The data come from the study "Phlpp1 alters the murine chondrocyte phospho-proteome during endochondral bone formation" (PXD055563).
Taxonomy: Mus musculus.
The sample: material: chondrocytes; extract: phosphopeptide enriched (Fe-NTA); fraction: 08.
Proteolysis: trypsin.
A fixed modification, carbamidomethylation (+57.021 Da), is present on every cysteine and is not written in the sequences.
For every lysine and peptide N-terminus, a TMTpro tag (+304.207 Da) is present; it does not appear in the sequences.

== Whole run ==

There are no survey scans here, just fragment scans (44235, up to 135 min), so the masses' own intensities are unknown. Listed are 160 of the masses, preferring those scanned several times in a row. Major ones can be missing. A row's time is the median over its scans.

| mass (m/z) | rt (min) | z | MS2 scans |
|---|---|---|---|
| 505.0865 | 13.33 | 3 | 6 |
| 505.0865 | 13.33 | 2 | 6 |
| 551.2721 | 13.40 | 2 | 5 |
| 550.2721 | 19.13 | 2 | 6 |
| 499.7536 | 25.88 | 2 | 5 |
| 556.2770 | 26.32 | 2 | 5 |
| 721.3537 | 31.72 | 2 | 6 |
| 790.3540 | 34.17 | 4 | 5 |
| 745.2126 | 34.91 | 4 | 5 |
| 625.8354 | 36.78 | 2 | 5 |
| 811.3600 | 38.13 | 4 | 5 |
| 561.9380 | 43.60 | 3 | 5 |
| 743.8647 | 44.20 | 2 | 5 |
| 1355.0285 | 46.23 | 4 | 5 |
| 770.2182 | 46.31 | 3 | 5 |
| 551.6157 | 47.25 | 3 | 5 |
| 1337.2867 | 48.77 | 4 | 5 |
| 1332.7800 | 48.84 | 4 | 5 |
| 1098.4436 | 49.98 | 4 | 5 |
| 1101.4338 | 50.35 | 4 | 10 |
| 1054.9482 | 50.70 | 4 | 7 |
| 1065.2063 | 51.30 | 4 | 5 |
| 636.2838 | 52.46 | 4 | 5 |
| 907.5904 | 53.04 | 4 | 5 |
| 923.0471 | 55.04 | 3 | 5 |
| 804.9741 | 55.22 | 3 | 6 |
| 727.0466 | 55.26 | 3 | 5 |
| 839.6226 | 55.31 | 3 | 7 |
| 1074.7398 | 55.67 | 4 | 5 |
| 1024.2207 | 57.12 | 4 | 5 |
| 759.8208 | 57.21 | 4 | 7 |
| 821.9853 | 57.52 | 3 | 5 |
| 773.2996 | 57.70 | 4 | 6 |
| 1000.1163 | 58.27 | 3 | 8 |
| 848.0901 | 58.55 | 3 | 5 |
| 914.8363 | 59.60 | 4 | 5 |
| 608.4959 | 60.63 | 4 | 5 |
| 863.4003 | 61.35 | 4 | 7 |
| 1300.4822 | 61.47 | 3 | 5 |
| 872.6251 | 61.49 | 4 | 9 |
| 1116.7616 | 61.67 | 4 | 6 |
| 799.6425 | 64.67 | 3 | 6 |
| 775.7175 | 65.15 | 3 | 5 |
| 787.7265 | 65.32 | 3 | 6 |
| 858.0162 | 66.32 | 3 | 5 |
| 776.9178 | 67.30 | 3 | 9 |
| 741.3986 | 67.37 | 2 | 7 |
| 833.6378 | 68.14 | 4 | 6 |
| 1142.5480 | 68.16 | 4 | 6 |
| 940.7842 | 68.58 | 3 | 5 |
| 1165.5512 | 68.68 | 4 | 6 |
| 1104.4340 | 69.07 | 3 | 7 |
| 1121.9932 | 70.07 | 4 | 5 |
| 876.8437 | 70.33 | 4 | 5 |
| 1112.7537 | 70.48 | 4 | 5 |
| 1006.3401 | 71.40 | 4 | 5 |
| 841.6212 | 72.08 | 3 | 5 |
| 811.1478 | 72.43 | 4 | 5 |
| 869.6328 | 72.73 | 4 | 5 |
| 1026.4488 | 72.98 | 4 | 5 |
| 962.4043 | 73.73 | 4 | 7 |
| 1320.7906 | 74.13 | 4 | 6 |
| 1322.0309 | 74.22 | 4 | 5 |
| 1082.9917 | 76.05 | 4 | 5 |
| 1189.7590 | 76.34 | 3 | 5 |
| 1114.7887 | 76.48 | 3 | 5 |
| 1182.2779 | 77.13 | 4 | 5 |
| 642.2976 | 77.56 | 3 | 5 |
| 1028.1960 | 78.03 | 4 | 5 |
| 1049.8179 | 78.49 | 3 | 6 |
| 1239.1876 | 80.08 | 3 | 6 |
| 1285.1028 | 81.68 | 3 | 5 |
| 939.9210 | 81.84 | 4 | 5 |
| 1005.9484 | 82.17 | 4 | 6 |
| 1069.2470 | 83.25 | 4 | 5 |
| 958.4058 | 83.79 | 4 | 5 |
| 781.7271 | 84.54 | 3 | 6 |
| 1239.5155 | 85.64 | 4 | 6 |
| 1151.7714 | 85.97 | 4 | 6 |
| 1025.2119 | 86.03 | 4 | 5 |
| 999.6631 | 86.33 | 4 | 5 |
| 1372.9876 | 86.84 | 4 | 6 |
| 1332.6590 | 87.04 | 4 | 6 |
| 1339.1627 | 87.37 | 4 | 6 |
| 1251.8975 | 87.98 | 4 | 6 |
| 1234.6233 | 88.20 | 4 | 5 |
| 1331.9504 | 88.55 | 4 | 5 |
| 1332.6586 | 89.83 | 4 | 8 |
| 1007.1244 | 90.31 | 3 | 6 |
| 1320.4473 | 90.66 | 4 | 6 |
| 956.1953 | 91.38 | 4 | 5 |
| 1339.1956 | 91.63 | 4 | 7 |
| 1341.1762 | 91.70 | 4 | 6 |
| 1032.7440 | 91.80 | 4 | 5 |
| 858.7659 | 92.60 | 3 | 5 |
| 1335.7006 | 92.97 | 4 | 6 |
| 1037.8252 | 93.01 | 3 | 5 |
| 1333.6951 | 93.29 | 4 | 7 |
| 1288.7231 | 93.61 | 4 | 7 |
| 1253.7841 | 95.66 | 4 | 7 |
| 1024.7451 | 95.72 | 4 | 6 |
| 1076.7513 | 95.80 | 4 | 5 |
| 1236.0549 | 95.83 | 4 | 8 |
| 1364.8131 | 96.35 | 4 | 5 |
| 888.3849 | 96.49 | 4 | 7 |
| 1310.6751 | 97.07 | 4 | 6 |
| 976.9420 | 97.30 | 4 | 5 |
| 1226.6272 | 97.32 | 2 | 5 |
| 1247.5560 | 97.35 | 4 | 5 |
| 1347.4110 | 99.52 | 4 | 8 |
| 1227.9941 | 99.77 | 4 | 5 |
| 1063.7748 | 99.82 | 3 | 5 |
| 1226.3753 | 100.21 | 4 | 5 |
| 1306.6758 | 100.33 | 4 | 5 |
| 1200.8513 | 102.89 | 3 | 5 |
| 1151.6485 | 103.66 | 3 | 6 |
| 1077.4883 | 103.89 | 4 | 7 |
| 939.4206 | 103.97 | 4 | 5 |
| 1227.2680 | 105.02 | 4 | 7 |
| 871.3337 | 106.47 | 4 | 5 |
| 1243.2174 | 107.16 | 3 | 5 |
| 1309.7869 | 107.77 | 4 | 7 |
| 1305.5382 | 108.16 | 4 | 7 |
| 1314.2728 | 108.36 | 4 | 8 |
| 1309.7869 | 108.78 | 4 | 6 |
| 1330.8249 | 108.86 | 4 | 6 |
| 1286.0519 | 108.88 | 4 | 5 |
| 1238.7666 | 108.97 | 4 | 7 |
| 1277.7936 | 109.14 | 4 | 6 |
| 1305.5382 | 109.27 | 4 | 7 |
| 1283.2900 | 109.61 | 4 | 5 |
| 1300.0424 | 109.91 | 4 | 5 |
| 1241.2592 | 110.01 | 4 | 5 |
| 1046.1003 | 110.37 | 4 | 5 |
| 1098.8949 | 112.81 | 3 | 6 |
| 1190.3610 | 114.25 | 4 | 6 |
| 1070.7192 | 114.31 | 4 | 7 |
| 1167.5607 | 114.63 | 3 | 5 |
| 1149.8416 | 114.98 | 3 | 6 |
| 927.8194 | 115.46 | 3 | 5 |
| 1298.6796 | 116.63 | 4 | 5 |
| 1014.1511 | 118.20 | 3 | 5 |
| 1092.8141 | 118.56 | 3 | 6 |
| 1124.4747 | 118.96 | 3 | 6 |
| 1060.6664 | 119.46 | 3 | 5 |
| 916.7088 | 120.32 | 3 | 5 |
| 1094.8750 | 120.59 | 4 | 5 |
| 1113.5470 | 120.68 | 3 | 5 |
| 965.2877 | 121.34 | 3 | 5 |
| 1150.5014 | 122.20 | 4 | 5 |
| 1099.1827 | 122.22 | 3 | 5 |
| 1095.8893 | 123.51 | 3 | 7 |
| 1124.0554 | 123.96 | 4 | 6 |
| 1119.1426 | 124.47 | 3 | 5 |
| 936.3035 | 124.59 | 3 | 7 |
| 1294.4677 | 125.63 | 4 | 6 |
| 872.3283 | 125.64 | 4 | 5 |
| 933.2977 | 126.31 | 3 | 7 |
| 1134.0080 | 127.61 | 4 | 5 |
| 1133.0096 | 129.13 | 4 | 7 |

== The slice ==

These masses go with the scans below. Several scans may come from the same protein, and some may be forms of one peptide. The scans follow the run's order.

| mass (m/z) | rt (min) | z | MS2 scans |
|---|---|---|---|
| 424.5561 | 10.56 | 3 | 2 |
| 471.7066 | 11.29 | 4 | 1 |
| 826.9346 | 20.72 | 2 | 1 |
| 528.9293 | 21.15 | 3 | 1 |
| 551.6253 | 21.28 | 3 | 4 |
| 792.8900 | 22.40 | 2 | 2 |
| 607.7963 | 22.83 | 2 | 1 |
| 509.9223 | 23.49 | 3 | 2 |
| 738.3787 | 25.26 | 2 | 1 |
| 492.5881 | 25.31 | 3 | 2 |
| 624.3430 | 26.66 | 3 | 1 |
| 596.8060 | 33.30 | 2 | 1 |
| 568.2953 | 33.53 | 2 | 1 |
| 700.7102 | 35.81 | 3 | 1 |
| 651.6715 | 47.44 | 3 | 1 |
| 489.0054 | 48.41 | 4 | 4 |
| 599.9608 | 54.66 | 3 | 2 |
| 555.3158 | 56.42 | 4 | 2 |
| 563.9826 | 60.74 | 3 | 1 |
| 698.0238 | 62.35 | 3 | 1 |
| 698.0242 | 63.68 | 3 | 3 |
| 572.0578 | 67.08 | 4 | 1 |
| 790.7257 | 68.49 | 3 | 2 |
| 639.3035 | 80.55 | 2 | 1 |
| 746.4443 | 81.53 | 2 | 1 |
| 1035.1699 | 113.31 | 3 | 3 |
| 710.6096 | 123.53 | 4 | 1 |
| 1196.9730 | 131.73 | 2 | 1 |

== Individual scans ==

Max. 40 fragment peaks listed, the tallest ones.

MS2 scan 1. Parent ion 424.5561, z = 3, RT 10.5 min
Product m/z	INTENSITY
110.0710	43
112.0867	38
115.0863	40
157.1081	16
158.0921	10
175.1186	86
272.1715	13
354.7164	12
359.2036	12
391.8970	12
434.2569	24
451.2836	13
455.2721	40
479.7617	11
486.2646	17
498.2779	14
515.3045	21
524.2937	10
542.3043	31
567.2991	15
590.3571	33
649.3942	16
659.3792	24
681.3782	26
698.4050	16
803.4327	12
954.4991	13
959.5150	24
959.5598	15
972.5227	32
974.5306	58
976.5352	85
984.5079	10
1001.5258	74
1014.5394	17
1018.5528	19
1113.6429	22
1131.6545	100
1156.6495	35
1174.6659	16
Proposed sequence: ERS(ph)RSPR
Confidence: highly likely
Protein: Serine/arginine repetitive matrix protein 1 (Srrm1, Q52KI8)
Matched peaks: 112.0867: imm. R-NH3 | 157.1081: y1-H2O+ | 158.0921: y1-NH3+ | 175.1186: y1+ | 272.1715: y2+ | 359.2036: y3+ | 391.8970: prec-H3PO4+++ | 434.2569: b1+ | 498.2779: y4-NH3+ | 515.3045: y4+ | 590.3571: b2+ | 659.3792: b3-H3PO4+

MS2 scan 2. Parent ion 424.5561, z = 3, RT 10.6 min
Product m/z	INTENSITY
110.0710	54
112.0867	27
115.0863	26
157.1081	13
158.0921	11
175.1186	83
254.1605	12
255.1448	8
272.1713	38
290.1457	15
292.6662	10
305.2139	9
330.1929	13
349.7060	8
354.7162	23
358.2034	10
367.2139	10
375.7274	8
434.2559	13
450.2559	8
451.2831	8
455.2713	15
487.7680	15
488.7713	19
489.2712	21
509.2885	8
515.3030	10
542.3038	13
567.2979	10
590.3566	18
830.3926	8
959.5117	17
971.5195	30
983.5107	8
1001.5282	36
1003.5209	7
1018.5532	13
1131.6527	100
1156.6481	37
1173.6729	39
Same precursor as scan 1 and at about the same time. A modification may sit on another residue here, which would move the fragments between the two sites. Shared peaks include that scan's b1+, b2+, y1+ and y2+.
Proposed sequence: ERSRS(ph)PR
Confidence: more likely than not
Not ruled out: ERS(ph)RSPR - less likely
These differ only in where the modification sits.
Protein: Serine/arginine repetitive matrix protein 1 (Srrm1, Q52KI8)
Matched peaks under the best match: 112.0867: imm. R-NH3 | 157.1081: y1-H2O+ | 158.0921: y1-NH3+ | 175.1186: y1+ | 254.1605: y2-H2O+ | 255.1448: y2-NH3+ | 272.1713: y2+ | 292.6662: y5-H3PO4++ | 305.2139: cleaved tag | 330.1929: b3-H2O++ | 434.2559: b1+ | 590.3566: b2+

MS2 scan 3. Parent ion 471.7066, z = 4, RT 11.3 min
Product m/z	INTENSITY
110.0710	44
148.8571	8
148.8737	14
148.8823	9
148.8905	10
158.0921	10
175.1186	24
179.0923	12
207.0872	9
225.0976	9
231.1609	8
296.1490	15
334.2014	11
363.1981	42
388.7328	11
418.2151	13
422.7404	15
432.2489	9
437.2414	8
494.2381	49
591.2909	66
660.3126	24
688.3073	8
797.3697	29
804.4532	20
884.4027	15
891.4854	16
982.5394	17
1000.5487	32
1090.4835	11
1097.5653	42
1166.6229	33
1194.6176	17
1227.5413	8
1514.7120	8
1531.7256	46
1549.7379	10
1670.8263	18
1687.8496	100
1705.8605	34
Proposed sequence: RHS(ph)HSHS(ph)PMSTR
Confidence: almost certain
Protein: Transformer-2 protein homolog beta (Tra2b, P62996)
Matched peaks: 110.0710: imm. H | 158.0921: y1-NH3+ | 175.1186: y1+ | 207.0872: int(HS-H2O) | 225.0976: int(HS) | 231.1609: b1++ | 296.1490: y5++ | 334.2014: b3-H3PO4++ | 363.1981: y3+ | 494.2381: y4+ | 591.2909: y5+ | 660.3126: y6-H3PO4+ | 797.3697: y7-H3PO4+ | 804.4532: b4-H3PO4+ | 884.4027: y8-H3PO4+ | 891.4854: b5-H3PO4+

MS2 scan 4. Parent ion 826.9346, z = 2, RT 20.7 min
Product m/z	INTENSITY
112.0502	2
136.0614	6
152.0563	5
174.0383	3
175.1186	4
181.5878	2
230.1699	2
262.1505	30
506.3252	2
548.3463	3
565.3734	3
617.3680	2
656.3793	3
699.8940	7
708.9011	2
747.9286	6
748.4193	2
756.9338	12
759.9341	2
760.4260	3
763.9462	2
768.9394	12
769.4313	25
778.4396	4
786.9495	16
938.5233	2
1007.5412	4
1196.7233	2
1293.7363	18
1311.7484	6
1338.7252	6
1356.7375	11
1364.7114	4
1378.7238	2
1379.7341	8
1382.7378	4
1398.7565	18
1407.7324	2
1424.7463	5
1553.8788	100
Proposed sequence: SRS(ph)KEDSR
Confidence: more likely than not
Not ruled out: SRSKEDS(ph)R - less likely
These differ only in where the modification sits.
Protein: Transformer-2 protein homolog beta (Tra2b, P62996)
Matched peaks under the best match: 175.1186: y1+ | 262.1505: y2+ | 548.3463: b2+ | 617.3680: b3-H3PO4+ | 938.5233: y5+ | 1007.5412: y6-H3PO4+ | 1293.7363: b6-H3PO4+

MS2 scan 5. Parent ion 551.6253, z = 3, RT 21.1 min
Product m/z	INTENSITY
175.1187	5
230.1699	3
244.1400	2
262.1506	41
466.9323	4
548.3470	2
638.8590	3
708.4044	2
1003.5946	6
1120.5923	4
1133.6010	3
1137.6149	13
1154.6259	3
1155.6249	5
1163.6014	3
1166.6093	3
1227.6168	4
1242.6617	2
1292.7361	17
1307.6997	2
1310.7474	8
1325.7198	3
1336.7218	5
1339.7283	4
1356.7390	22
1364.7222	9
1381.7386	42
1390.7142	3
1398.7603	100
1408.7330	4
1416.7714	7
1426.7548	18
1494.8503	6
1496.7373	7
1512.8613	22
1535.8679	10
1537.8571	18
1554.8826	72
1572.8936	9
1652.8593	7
Proposed sequence: SRS(ph)KEDSR
Confidence: highly likely
Protein: Transformer-2 protein homolog beta (Tra2b, P62996)
Matched peaks: 175.1187: y1+ | 244.1400: y2-H2O+ | 262.1506: y2+ | 548.3470: b2+ | 638.8590: b5++ | 1652.8593: prec+

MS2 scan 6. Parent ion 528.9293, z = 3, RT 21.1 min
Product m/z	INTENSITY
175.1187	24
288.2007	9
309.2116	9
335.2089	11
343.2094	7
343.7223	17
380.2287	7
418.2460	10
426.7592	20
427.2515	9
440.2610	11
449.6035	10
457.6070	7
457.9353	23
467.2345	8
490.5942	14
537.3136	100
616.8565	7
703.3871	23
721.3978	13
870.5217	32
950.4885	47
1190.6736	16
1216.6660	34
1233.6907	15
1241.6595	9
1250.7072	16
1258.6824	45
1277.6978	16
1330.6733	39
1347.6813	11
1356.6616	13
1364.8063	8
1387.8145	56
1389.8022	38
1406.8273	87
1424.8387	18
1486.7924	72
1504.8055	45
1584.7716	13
Proposed sequence: RRS(ph)PS(ph)PPPAR
Confidence: almost certain
Protein: Serine/arginine repetitive matrix protein 1 (Srrm1, Q52KI8)
Matched peaks: 175.1187: y1+ | 309.2116: b2++ | 343.2094: y3+ | 343.7223: b3-H3PO4++ | 440.2610: y4+ | 537.3136: y5+ | 703.3871: y7-H3PO4+ | 950.4885: b5-H3PO4+ | 1584.7716: prec+

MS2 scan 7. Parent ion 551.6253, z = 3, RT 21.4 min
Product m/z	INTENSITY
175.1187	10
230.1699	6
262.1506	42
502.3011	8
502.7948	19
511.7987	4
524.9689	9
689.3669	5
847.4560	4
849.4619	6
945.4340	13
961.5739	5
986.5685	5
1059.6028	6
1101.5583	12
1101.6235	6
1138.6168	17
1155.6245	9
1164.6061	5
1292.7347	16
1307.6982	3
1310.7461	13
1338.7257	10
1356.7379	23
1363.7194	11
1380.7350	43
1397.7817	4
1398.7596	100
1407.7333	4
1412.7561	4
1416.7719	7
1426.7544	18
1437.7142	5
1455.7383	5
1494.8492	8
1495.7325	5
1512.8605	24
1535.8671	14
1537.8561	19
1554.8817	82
Proposed sequence: S(ph)RSKEDSR
Confidence: about even
Not ruled out: SRS(ph)KEDSR - about even
These differ only in where the modification sits.
Protein: Transformer-2 protein homolog beta (Tra2b, P62996)
Matched peaks under the best match: 175.1187: y1+ | 262.1506: y2+ | 1164.6061: y7-NH3+

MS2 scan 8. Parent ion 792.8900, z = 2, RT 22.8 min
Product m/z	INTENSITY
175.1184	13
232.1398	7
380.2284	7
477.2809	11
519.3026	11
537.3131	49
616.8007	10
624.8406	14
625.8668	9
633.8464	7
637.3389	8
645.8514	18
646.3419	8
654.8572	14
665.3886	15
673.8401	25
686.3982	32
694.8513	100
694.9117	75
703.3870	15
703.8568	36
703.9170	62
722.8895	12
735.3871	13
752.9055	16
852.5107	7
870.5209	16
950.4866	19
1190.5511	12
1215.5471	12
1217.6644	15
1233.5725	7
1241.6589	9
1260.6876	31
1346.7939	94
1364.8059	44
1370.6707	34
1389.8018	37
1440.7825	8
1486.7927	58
Proposed sequence: RRS(ph)PS(ph)PPPAR
Confidence: highly likely
Protein: Serine/arginine repetitive matrix protein 1 (Srrm1, Q52KI8)
Matched peaks: 175.1184: y1+ | 537.3131: y5+ | 703.3870: y7-H3PO4+ | 950.4866: b5-H3PO4+ | 1241.6589: b8-H3PO4+

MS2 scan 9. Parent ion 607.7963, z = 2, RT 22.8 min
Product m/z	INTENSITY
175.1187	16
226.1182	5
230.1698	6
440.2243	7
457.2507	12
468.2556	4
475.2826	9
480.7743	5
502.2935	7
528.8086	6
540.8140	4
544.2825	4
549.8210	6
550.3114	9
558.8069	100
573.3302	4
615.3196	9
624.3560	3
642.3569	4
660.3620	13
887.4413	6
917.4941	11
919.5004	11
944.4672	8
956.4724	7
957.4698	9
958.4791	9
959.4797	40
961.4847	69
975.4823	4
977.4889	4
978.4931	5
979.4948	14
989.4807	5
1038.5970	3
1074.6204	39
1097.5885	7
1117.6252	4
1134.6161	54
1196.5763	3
Proposed sequence: GAS(ph)ASPQGR
Confidence: almost certain
Protein: Serine/arginine repetitive matrix protein 1 (Srrm1, Q52KI8)
Matched peaks: 175.1187: y1+ | 440.2243: y4-NH3+ | 457.2507: y4+ | 502.2935: b3-H3PO4+ | 544.2825: y5+ | 558.8069: prec-H3PO4++ | 573.3302: b4-H3PO4+ | 615.3196: y6+ | 660.3620: b5-H3PO4+

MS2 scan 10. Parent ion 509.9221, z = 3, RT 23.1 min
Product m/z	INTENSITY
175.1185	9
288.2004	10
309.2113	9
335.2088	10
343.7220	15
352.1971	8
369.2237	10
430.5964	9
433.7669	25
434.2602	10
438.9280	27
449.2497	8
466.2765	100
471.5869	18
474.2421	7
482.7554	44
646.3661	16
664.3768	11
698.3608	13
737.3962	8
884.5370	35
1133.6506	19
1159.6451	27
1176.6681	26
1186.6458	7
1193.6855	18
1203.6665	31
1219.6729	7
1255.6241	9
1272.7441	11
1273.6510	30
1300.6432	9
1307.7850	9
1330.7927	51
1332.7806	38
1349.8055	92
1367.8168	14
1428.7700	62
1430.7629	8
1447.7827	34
Proposed sequence: RRS(ph)PT(ph)PPPR
Confidence: almost certain
Protein: Serine/arginine repetitive matrix protein 1 (Srrm1, Q52KI8)
Matched peaks: 175.1185: y1+ | 309.2113: b2++ | 343.7220: b3-H3PO4++ | 352.1971: y3-NH3+ | 369.2237: y3+ | 449.2497: y4-NH3+ | 466.2765: y4+ | 482.7554: b5-H3PO4++ | 646.3661: y6-H3PO4+

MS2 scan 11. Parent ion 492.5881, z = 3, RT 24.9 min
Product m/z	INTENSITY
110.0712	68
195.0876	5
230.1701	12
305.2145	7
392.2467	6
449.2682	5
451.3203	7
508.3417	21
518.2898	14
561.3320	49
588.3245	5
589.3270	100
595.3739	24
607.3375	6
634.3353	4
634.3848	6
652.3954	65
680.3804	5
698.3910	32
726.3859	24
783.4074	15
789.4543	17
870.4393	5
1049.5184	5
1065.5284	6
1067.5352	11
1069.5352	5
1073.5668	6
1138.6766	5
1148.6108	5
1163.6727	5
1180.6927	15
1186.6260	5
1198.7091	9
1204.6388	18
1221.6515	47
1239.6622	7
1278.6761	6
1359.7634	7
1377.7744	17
Proposed sequence: SGS(ph)AHGSGK
Confidence: almost certain
Protein: Transformer-2 protein homolog beta (Tra2b, P62996)
Matched peaks: 110.0712: imm. H | 195.0876: int(HG) | 305.2145: cleaved tag | 392.2467: b1+ | 449.2682: b2+ | 451.3203: y1+ | 508.3417: y2+ | 518.2898: b3-H3PO4+ | 589.3270: b4-H3PO4+ | 595.3739: y3+ | 634.3848: y4-H2O+ | 652.3954: y4+ | 726.3859: b5-H3PO4+ | 783.4074: b6-H3PO4+ | 789.4543: y5+ | 870.4393: b7-H3PO4+

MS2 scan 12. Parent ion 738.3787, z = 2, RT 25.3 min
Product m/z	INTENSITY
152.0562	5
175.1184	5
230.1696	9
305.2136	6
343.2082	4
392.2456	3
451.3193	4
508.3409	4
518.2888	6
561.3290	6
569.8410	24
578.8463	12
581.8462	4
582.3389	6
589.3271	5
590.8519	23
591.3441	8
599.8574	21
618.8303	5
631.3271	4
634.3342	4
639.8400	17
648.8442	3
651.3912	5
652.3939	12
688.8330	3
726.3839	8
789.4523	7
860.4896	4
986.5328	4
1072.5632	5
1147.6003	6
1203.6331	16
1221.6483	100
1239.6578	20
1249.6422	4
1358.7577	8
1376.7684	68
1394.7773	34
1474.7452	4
The same neutral mass as scan 11, at another charge and at about the same time. Shared peaks include scan 11's b1+, y1+, y2+, y4+ and y5+.
Proposed sequence: SGS(ph)AHGSGK
Confidence: highly likely
Protein: Transformer-2 protein homolog beta (Tra2b, P62996)
Matched peaks: 305.2136: cleaved tag | 392.2456: b1+ | 451.3193: y1+ | 508.3409: y2+ | 518.2888: b3-H3PO4+ | 589.3271: b4-H3PO4+ | 652.3939: y4+ | 726.3839: b5-H3PO4+ | 789.4523: y5+ | 860.4896: y6+ | 986.5328: y8-H3PO4+

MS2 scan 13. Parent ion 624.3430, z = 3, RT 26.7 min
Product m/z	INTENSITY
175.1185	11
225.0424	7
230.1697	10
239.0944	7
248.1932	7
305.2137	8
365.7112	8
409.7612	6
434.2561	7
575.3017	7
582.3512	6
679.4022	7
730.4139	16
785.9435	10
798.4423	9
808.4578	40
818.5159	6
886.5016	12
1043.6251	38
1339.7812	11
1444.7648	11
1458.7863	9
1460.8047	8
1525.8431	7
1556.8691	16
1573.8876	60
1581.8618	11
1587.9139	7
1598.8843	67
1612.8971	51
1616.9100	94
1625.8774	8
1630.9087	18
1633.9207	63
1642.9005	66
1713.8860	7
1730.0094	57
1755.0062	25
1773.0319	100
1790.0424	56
Proposed sequence: EARS(ph)PQPNKR
Confidence: highly likely
Protein: Serine/arginine repetitive matrix protein 1 (Srrm1, Q52KI8)
Matched peaks: 175.1185: y1+ | 305.2137: cleaved tag | 365.7112: b4-H3PO4++ | 409.7612: y4++ | 434.2561: b1+ | 730.4139: b4-H3PO4+ | 818.5159: y4+ | 1043.6251: y6+ | 1339.7812: y9-H3PO4+

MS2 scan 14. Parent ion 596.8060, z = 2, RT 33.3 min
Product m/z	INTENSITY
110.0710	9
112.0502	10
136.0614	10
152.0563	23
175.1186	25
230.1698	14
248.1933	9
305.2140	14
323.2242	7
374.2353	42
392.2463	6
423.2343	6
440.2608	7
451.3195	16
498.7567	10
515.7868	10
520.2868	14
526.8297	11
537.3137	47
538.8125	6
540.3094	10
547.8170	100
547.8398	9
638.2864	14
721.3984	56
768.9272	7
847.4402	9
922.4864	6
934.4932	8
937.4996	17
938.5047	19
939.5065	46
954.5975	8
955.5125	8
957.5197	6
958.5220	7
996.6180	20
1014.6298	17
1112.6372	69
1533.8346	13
Against scan 6, the neutral mass is about 392.17 Da lighter. Shared peaks include scan 6's y1+, y4+ and y5+.
Proposed sequence: S(ph)PSPPPAR
Confidence: almost certain
Protein: Serine/arginine repetitive matrix protein 1 (Srrm1, Q52KI8)
Matched peaks: 175.1186: y1+ | 305.2140: cleaved tag | 423.2343: y4-NH3+ | 440.2608: y4+ | 520.2868: y5-NH3+ | 537.3137: y5+ | 547.8170: prec-H3PO4++ | 638.2864: b3-H2O+ | 721.3984: y7+

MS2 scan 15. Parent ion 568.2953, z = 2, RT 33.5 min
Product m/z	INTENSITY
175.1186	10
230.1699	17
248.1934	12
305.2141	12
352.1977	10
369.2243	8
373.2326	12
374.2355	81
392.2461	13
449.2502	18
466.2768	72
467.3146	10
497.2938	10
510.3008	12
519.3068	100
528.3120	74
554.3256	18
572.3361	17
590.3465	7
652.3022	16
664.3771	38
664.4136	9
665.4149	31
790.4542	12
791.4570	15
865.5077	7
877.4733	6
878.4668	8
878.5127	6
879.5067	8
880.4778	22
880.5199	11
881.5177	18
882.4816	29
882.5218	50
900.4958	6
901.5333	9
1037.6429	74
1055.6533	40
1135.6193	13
Relative to scan 10, the neutral mass is about 392.17 Da lighter. Recurring here: scan 10's y1+, y3+ and y4+.
Proposed sequence: S(ph)PTPPPR
Confidence: almost certain
Protein: Serine/arginine repetitive matrix protein 1 (Srrm1, Q52KI8)
Matched peaks: 175.1186: y1+ | 305.2141: cleaved tag | 352.1977: y3-NH3+ | 369.2243: y3+ | 449.2502: y4-NH3+ | 466.2768: y4+ | 519.3068: prec-H3PO4++ | 572.3361: b3-H3PO4+ | 652.3022: b3-H2O+ | 664.3771: y6+

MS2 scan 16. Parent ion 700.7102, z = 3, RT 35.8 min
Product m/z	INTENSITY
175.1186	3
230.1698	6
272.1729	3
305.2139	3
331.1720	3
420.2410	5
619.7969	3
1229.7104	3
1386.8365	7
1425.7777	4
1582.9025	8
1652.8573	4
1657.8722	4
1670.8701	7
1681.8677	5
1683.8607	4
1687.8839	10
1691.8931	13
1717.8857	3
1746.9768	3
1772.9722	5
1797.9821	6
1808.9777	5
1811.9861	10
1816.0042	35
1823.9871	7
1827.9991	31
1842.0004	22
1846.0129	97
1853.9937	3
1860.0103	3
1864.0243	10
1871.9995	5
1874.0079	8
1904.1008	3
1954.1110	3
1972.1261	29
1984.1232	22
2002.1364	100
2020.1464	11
Proposed sequence: DKEEKES(ph)SR
Confidence: about even
Not ruled out: DKEEKESS(ph)R - about even
These differ only in where the modification sits.
Protein: Serine/arginine repetitive matrix protein 1 (Srrm1, Q52KI8)
Matched peaks under the best match: 175.1186: y1+ | 305.2139: cleaved tag | 331.1720: y3-H3PO4+ | 420.2410: b1+ | 1582.9025: y8-H3PO4+ | 1827.9991: b8-H3PO4+

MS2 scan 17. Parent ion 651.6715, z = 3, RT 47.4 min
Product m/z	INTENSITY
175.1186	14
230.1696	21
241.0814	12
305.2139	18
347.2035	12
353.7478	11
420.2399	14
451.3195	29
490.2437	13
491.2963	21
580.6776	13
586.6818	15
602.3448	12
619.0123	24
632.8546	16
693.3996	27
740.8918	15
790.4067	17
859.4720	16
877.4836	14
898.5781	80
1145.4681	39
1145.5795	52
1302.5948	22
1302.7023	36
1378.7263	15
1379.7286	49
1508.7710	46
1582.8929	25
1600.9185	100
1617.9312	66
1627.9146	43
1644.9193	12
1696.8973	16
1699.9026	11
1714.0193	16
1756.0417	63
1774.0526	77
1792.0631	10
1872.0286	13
Proposed sequence: RYS(ph)PS(ph)PPPKR
Confidence: highly likely
Protein: Serine/arginine repetitive matrix protein 1 (Srrm1, Q52KI8)
Matched peaks: 175.1186: y1+ | 305.2139: cleaved tag | 347.2035: b3-H3PO4++ | 619.0123: prec-H3PO4+++ | 693.3996: b3-H3PO4+ | 898.5781: y5+

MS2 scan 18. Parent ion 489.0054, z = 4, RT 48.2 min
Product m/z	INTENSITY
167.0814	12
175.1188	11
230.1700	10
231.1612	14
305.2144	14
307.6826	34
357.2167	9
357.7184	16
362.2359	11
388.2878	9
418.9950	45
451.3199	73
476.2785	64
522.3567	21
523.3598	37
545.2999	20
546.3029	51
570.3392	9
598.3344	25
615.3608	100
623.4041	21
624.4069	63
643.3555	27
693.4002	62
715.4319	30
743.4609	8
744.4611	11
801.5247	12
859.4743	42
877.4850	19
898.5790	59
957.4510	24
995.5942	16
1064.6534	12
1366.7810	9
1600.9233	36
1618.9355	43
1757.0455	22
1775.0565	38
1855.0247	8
Proposed sequence: RYS(ph)PS(ph)PPPKR
Confidence: almost certain
Protein: Serine/arginine repetitive matrix protein 1 (Srrm1, Q52KI8)
Matched peaks: 175.1188: y1+ | 231.1612: b1++ | 305.2144: cleaved tag | 693.4002: b3-H3PO4+ | 801.5247: y4+ | 898.5790: y5+ | 957.4510: b5-H3PO4+ | 1064.6534: y7-H3PO4+

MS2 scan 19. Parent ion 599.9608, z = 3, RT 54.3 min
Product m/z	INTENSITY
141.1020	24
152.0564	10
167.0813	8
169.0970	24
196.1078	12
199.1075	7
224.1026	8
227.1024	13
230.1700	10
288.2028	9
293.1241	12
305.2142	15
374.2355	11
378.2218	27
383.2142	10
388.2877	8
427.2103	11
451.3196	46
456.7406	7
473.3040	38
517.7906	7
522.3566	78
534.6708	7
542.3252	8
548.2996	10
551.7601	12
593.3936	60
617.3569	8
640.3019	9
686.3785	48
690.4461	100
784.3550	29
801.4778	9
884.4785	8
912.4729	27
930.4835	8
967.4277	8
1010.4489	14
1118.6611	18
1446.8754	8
Proposed sequence: S(ph)VSGS(ph)PEPAAK
Confidence: highly likely
Protein: Serine/arginine repetitive matrix protein 1 (Srrm1, Q52KI8)
Matched peaks: 141.1020: int(PA-CO) | 169.0970: int(PA) | 199.1075: int(PE-CO) | 227.1024: int(PE) | 305.2142: cleaved tag | 451.3196: y1+ | 473.3040: b2-H3PO4+ | 522.3566: y2+ | 593.3936: y3+ | 617.3569: b4-H3PO4+ | 640.3019: b3-H2O+ | 690.4461: y4+ | 784.3550: b5-H3PO4+ | 801.4778: y5-H2O+ | 1010.4489: b7-H3PO4+

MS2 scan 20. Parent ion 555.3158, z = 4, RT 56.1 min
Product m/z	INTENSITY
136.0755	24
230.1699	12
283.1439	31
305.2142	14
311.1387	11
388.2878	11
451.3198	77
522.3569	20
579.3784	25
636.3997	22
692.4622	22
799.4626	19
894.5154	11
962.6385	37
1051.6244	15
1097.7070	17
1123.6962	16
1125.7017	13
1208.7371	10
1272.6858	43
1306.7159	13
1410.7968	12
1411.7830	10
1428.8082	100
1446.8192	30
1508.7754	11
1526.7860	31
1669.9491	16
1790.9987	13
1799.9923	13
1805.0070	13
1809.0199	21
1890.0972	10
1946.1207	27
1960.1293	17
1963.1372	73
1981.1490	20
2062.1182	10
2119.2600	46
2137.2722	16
Proposed sequence: RKS(ph)YTSDLQK
Confidence: highly likely
Not ruled out: RKSYT(ph)SDLQK - less likely
These differ only in where the modification sits.
Protein: LIM domain only 7 (Lmo7, E9PYF4)
Matched peaks under the best match: 136.0755: imm. Y | 305.2142: cleaved tag | 451.3198: y1+ | 579.3784: y2+ | 692.4622: y3+ | 894.5154: y5+ | 962.6385: b3-H3PO4+ | 1125.7017: b4-H3PO4+ | 1306.7159: b5-H2O+ | 1428.8082: b7-H3PO4+ | 1508.7754: b7-H2O+ | 1526.7860: b7+ | 1669.9491: b9-H3PO4+

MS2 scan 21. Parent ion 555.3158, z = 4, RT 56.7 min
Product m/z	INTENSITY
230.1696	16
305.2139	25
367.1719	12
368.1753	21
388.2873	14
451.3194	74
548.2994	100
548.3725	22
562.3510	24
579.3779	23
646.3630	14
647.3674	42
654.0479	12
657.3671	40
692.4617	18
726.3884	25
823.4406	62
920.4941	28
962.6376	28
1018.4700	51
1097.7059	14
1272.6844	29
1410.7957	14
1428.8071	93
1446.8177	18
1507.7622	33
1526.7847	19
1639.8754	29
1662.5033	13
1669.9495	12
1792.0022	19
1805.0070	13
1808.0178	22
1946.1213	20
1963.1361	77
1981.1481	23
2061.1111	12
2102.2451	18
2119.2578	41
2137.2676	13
Proposed sequence: RKS(ph)YTSDLQK
Confidence: less likely
Not ruled out: RKSYT(ph)SDLQK - less likely; RKSYTS(ph)DLQK - less likely
These differ only in where the modification sits.
Protein: LIM domain only 7 (Lmo7, E9PYF4)
Matched peaks under the best match: 305.2139: cleaved tag | 451.3194: y1+ | 562.3510: y2-NH3+ | 579.3779: y2+ | 692.4617: y3+ | 962.6376: b3-H3PO4+ | 1428.8071: b7-H3PO4+ | 1526.7847: b7+ | 1639.8754: b8+ | 1669.9495: b9-H3PO4+

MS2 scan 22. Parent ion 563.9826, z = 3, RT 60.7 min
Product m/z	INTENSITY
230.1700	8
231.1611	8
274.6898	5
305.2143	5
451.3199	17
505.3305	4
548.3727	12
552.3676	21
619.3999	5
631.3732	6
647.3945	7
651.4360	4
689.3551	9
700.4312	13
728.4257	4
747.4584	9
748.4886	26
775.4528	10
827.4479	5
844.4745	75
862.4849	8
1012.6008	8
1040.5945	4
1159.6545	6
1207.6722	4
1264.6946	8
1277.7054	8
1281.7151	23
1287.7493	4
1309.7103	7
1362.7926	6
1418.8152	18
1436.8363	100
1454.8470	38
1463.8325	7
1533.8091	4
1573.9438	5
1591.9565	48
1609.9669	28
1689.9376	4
Proposed sequence: RWQS(ph)PVTK
Confidence: almost certain
Protein: Serine/arginine repetitive matrix protein 1 (Srrm1, Q52KI8)
Matched peaks: 231.1611: b1++ | 305.2143: cleaved tag | 451.3199: y1+ | 552.3676: y2+ | 619.3999: a2+ | 647.3945: b2+ | 651.4360: y3+ | 747.4584: a3+ | 748.4886: y4+ | 775.4528: b3+ | 844.4745: b4-H3PO4+ | 1040.5945: b6-H3PO4+ | 1689.9376: prec+

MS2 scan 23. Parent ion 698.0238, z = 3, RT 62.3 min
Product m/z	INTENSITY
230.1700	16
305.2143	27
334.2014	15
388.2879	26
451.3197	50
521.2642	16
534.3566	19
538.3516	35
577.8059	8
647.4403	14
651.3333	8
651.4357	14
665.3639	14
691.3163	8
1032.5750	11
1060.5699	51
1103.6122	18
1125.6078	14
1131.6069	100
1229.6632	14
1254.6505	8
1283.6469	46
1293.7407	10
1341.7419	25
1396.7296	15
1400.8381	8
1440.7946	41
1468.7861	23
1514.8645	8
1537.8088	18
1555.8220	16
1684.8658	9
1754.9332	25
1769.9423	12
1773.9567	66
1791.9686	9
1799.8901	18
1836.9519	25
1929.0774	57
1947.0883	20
Proposed sequence: RHS(ph)MENLELM(ox)K
Confidence: almost certain
Protein: G-protein-signaling modulator 2 (Gpsm2, Q8VDU0)
Matched peaks: 305.2143: cleaved tag | 334.2014: b3-H3PO4++ | 451.3197: y1+ | 521.2642: b6-H3PO4++ | 534.3566: y2-CH4SO+ | 577.8059: b7-H3PO4++ | 647.4403: y3-CH4SO+ | 665.3639: prec-H3PO4+++ | 691.3163: b8++ | 1283.6469: b8-H3PO4+ | 1396.7296: b9-H3PO4+

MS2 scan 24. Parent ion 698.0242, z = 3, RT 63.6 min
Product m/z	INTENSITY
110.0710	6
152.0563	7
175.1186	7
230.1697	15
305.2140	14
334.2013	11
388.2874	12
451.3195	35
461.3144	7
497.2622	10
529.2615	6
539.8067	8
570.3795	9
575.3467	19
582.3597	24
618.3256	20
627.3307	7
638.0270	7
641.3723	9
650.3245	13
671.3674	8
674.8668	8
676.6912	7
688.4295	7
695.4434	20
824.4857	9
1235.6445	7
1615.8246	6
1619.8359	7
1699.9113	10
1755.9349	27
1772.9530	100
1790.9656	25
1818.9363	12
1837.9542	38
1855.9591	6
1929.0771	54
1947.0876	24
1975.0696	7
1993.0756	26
Proposed sequence: RHS(ph)M(ox)ENLELMK
Confidence: almost certain
Protein: G-protein-signaling modulator 2 (Gpsm2, Q8VDU0)
Matched peaks: 110.0710: imm. H | 305.2140: cleaved tag | 334.2013: b3-H3PO4++ | 451.3195: y1+ | 461.3144: b1+ | 529.2615: b6-H3PO4++ | 570.3795: a2+ | 582.3597: y2+ | 650.3245: b8-H3PO4++ | 676.6912: prec-CH4SO+++ | 695.4434: y3+ | 824.4857: y4+

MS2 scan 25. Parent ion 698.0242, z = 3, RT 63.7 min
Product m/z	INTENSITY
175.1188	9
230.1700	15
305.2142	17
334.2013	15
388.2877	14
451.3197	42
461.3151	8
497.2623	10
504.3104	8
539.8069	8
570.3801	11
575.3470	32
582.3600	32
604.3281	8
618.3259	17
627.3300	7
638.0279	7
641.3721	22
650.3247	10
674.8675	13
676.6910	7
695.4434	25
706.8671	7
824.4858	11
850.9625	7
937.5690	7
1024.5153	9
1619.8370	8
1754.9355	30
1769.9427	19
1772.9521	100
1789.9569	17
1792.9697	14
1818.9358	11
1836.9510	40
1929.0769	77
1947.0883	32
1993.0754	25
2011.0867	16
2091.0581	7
The same precursor as scan 24 and at about the same time. Shared peaks include that scan's b1+, y1+, y2+, y3+ and y4+.
Proposed sequence: RHS(ph)M(ox)ENLELMK
Confidence: almost certain
Protein: G-protein-signaling modulator 2 (Gpsm2, Q8VDU0)
Matched peaks: 305.2142: cleaved tag | 334.2013: b3-H3PO4++ | 451.3197: y1+ | 461.3151: b1+ | 570.3801: a2+ | 582.3600: y2+ | 650.3247: b8-H3PO4++ | 676.6910: prec-CH4SO+++ | 695.4434: y3+ | 706.8671: b9-H3PO4++ | 824.4858: y4+ | 937.5690: y5+

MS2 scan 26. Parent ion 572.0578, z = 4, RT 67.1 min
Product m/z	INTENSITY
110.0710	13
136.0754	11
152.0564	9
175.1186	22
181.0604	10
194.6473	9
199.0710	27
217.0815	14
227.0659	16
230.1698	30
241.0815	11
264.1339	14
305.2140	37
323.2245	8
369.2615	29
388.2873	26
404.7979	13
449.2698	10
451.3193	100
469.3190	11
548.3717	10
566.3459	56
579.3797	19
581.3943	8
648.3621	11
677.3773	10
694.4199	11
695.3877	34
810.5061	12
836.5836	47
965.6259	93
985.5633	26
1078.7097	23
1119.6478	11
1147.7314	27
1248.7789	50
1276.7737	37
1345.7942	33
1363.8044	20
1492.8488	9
Proposed sequence: KVELS(ph)ESEEDK
Confidence: more likely than not
Not ruled out: KVELSES(ph)EEDK - less likely
These differ only in where the modification sits.
Protein: Serine/arginine repetitive matrix protein 1 (Srrm1, Q52KI8)
Matched peaks under the best match: 199.0710: int(ES-H2O) | 217.0815: int(ES) | 305.2140: cleaved tag | 369.2615: b1++ | 451.3193: y1+ | 566.3459: y2+ | 677.3773: y3-H2O+ | 695.3877: y3+ | 836.5836: b2+ | 965.6259: b3+ | 1078.7097: b4+ | 1147.7314: b5-H3PO4+ | 1276.7737: b6-H3PO4+ | 1363.8044: b7-H3PO4+ | 1492.8488: b8-H3PO4+

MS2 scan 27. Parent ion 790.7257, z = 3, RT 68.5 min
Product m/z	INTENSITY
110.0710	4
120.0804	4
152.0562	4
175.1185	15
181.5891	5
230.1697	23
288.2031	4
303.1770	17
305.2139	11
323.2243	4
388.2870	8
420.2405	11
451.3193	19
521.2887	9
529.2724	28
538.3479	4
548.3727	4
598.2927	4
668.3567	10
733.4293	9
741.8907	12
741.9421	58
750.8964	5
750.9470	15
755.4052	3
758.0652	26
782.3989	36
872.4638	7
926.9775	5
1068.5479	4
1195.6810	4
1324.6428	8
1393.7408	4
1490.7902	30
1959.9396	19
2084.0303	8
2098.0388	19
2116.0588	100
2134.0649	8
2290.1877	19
Proposed sequence: DTFNPYAEKS(ph)PEQR
Confidence: almost certain
Protein: Vascular endothelial growth factor receptor 3 (Flt4, P35917)
Matched peaks: 120.0804: imm. F | 175.1185: y1+ | 303.1770: y2+ | 305.2139: cleaved tag | 420.2405: b1+ | 521.2887: b2+ | 529.2724: y4+ | 598.2927: y5-H3PO4+ | 668.3567: b3+ | 758.0652: prec-H3PO4+++ | 782.3989: b4+ | 872.4638: b10-H3PO4++ | 926.9775: y13-H3PO4++ | 1393.7408: y9-H3PO4+ | 1490.7902: y10-H3PO4+

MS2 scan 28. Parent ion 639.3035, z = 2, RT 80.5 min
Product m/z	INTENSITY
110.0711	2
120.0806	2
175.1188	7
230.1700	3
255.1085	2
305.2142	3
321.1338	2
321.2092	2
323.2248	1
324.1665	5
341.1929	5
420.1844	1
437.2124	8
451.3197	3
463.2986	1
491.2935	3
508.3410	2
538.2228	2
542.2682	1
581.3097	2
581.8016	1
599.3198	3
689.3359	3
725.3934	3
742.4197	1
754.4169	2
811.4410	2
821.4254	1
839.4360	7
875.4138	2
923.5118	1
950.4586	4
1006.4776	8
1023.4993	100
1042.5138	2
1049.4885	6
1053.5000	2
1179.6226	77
Proposed sequence: WFSNPS(ph)R
Confidence: highly likely
Protein: Eukaryotic translation initiation factor 4E transporter (Eif4enif1, Q9EST3)
Matched peaks: 120.0806: imm. F | 175.1188: y1+ | 305.2142: cleaved tag | 341.1929: y3-H3PO4+ | 463.2986: a1+ | 491.2935: b1+ | 542.2682: y5-H3PO4+ | 689.3359: y6-H3PO4+ | 725.3934: b3+ | 811.4410: a4+ | 821.4254: b4-H2O+ | 839.4360: b4+

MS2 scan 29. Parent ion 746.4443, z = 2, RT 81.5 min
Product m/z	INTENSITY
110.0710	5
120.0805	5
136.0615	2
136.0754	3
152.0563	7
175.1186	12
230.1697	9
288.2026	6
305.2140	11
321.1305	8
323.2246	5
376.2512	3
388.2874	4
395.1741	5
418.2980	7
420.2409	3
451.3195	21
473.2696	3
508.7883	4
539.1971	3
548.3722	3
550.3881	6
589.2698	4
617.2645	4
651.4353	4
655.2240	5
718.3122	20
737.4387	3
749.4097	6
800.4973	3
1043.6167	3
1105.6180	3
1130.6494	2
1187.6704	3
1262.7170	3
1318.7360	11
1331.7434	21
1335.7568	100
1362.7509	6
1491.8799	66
Proposed sequence: GSSGVGLTAAVLR
Confidence: highly likely
Protein: DNA replication licensing factor MCM7 (Mcm7, Q61881)
Matched peaks: 175.1186: y1+ | 288.2026: y2+ | 305.2140: cleaved tag | 737.4387: prec-H2O++ | 749.4097: b6+ | 800.4973: y8+ | 1043.6167: y11+ | 1105.6180: b10+ | 1130.6494: y12+ | 1491.8799: prec+

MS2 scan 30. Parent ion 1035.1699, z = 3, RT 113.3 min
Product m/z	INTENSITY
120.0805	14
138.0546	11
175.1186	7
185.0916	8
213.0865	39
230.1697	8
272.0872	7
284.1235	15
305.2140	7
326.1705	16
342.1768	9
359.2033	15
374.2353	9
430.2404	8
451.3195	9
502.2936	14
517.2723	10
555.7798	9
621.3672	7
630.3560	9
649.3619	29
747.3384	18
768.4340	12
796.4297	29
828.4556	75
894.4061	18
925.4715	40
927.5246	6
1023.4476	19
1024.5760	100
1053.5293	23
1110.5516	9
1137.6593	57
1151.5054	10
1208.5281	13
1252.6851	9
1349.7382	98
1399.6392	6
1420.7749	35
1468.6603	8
Proposed sequence: S(ph)QFFEQGSSDSVAPDLPVPTLSAPSR
Confidence: almost certain
Protein: LIM domain only 7 (Lmo7, E9PYF4)
Matched peaks: 120.0805: imm. F | 175.1186: y1+ | 185.0916: int(PS) | 213.0865: int(PD) | 284.1235: int(APD) | 305.2140: cleaved tag | 326.1705: int(PDL) | 342.1768: y3-NH3+ | 359.2033: y3+ | 430.2404: y4+ | 502.2936: b2-H3PO4+ | 517.2723: y5+ | 630.3560: y6+ | 649.3619: b3-H3PO4+ | 747.3384: b3+ | 796.4297: b4-H3PO4+ | 828.4556: y8+ | 894.4061: b4+ | 925.4715: b5-H3PO4+ | 927.5246: y9+ | 1023.4476: b5+ | 1024.5760: y10+ | 1053.5293: b6-H3PO4+ | 1110.5516: b7-H3PO4+ | 1137.6593: y11+ | 1151.5054: b6+ | 1208.5281: b7+ | 1252.6851: y12+ | 1349.7382: y13+ | 1399.6392: b10-H3PO4+ | 1420.7749: y14+

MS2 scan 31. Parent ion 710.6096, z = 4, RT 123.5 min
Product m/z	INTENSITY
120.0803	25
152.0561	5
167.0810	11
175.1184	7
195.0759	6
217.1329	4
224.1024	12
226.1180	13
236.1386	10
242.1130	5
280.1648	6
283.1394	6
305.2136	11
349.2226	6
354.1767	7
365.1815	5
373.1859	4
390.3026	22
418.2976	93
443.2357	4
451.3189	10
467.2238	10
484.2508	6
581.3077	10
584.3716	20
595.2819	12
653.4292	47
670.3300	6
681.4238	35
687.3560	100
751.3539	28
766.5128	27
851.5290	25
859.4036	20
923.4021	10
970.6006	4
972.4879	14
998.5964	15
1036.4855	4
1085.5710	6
Proposed sequence: IPS(ph)PIGFPSGPQQLLGDPFQGM(ox)R
Confidence: highly likely
Protein: Eukaryotic translation initiation factor 4E transporter (Eif4enif1, Q9EST3)
Matched peaks: 120.0803: imm. F | 175.1184: y1+ | 224.1024: int(PSG-H2O) | 226.1180: int(PQ) | 242.1130: int(PSG) | 283.1394: int(GPQ) | 305.2136: cleaved tag | 354.1767: int(PQQ) | 373.1859: int(PFQ) | 390.3026: a1+ | 418.2976: b1+ | 443.2357: y4-CH4SO+ | 467.2238: int(PSGPQ) | 584.3716: b3-H3PO4+ | 595.2819: int(PSGPQQ) | 681.4238: b4-H3PO4+ | 687.3560: y6-CH4SO+ | 751.3539: y6+ | 851.5290: b6-H3PO4+ | 859.4036: y8-CH4SO+ | 923.4021: y8+ | 972.4879: y9-CH4SO+ | 998.5964: b7-H3PO4+ | 1036.4855: y9+ | 1085.5710: y10-CH4SO+

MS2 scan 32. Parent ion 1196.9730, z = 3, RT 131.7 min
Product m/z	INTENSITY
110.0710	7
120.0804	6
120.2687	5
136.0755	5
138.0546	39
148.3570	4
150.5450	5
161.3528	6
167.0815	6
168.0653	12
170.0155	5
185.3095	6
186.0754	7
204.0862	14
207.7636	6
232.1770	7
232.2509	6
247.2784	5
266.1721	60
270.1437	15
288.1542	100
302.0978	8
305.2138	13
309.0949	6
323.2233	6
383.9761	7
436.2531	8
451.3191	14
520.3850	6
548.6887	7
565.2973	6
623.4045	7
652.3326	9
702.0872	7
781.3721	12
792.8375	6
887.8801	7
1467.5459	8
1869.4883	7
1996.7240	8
Proposed sequence: no confident match

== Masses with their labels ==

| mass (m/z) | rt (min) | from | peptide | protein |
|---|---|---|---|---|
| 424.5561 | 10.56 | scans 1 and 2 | ERS(ph)RSPR | Srrm1 |
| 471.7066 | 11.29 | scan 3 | RHS(ph)HSHS(ph)PMSTR | Tra2b |
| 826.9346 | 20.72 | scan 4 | SRS(ph)KEDSR (site uncertain) | Tra2b |
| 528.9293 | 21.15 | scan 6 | RRS(ph)PS(ph)PPPAR | Srrm1 |
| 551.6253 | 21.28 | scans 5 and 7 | SRS(ph)KEDSR | Tra2b |
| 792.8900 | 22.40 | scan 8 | RRS(ph)PS(ph)PPPAR | Srrm1 |
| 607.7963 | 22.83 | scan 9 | GAS(ph)ASPQGR | Srrm1 |
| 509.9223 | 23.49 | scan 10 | RRS(ph)PT(ph)PPPR | Srrm1 |
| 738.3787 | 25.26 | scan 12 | SGS(ph)AHGSGK | Tra2b |
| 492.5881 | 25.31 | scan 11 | SGS(ph)AHGSGK | Tra2b |
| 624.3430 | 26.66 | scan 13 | EARS(ph)PQPNKR | Srrm1 |
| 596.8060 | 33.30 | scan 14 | S(ph)PSPPPAR | Srrm1 |
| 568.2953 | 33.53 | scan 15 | S(ph)PTPPPR | Srrm1 |
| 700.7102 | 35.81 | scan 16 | DKEEKES(ph)SR (site uncertain) | Srrm1 |
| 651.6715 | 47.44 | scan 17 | RYS(ph)PS(ph)PPPKR | Srrm1 |
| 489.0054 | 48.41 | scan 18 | RYS(ph)PS(ph)PPPKR | Srrm1 |
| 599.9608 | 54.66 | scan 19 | S(ph)VSGS(ph)PEPAAK | Srrm1 |
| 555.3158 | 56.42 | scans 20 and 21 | RKS(ph)YTSDLQK (site uncertain) | Lmo7 |
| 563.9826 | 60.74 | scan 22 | RWQS(ph)PVTK | Srrm1 |
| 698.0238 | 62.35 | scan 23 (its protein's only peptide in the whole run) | RHS(ph)MENLELM(ox)K | Gpsm2 (rests on one peptide) |
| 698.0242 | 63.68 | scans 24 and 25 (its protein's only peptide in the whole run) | RHS(ph)M(ox)ENLELMK | Gpsm2 (rests on one peptide) |
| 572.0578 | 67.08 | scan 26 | KVELS(ph)ESEEDK (site uncertain) | Srrm1 |
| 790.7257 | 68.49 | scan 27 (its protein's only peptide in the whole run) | DTFNPYAEKS(ph)PEQR | Flt4 (rests on one peptide) |
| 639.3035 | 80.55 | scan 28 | WFSNPS(ph)R | Eif4enif1 |
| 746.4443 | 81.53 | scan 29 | GSSGVGLTAAVLR | Mcm7 |
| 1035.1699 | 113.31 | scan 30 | S(ph)QFFEQGSSDSVAPDLPVPTLSAPSR | Lmo7 |
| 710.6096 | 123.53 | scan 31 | IPS(ph)PIGFPSGPQQLLGDPFQGM(ox)R | Eif4enif1 |
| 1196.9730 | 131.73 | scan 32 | unknown | - |

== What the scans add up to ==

- Scans 1, 2, 6, 8, 9, 10, 13, 14, 15, 16, 17, 18, 19, 22 and 26: 12 peptides of Serine/arginine repetitive matrix protein 1 (Srrm1, Q52KI8). These scans cover residues 155-163, 167-173, 457-467, 547-554, 559-568, 589-597, 622-631, 691-700, 721-729 and 793-803 of its 946 residues.
- Scans 3, 4, 5, 7, 11 and 12: 3 peptides of Transformer-2 protein homolog beta (Tra2b, P62996). These scans cover residues 20-28, 37-44 and 93-104 of its 288 residues.
- Scans 20, 21 and 30: 2 peptides of LIM domain only 7 (Lmo7, E9PYF4). These scans cover residues 697-706 and 1191-1216 of its 1699 residues.
- Scans 28 and 31: 2 peptides of Eukaryotic translation initiation factor 4E transporter (Eif4enif1, Q9EST3). These scans cover residues 339-345 and 584-606 of its 983 residues.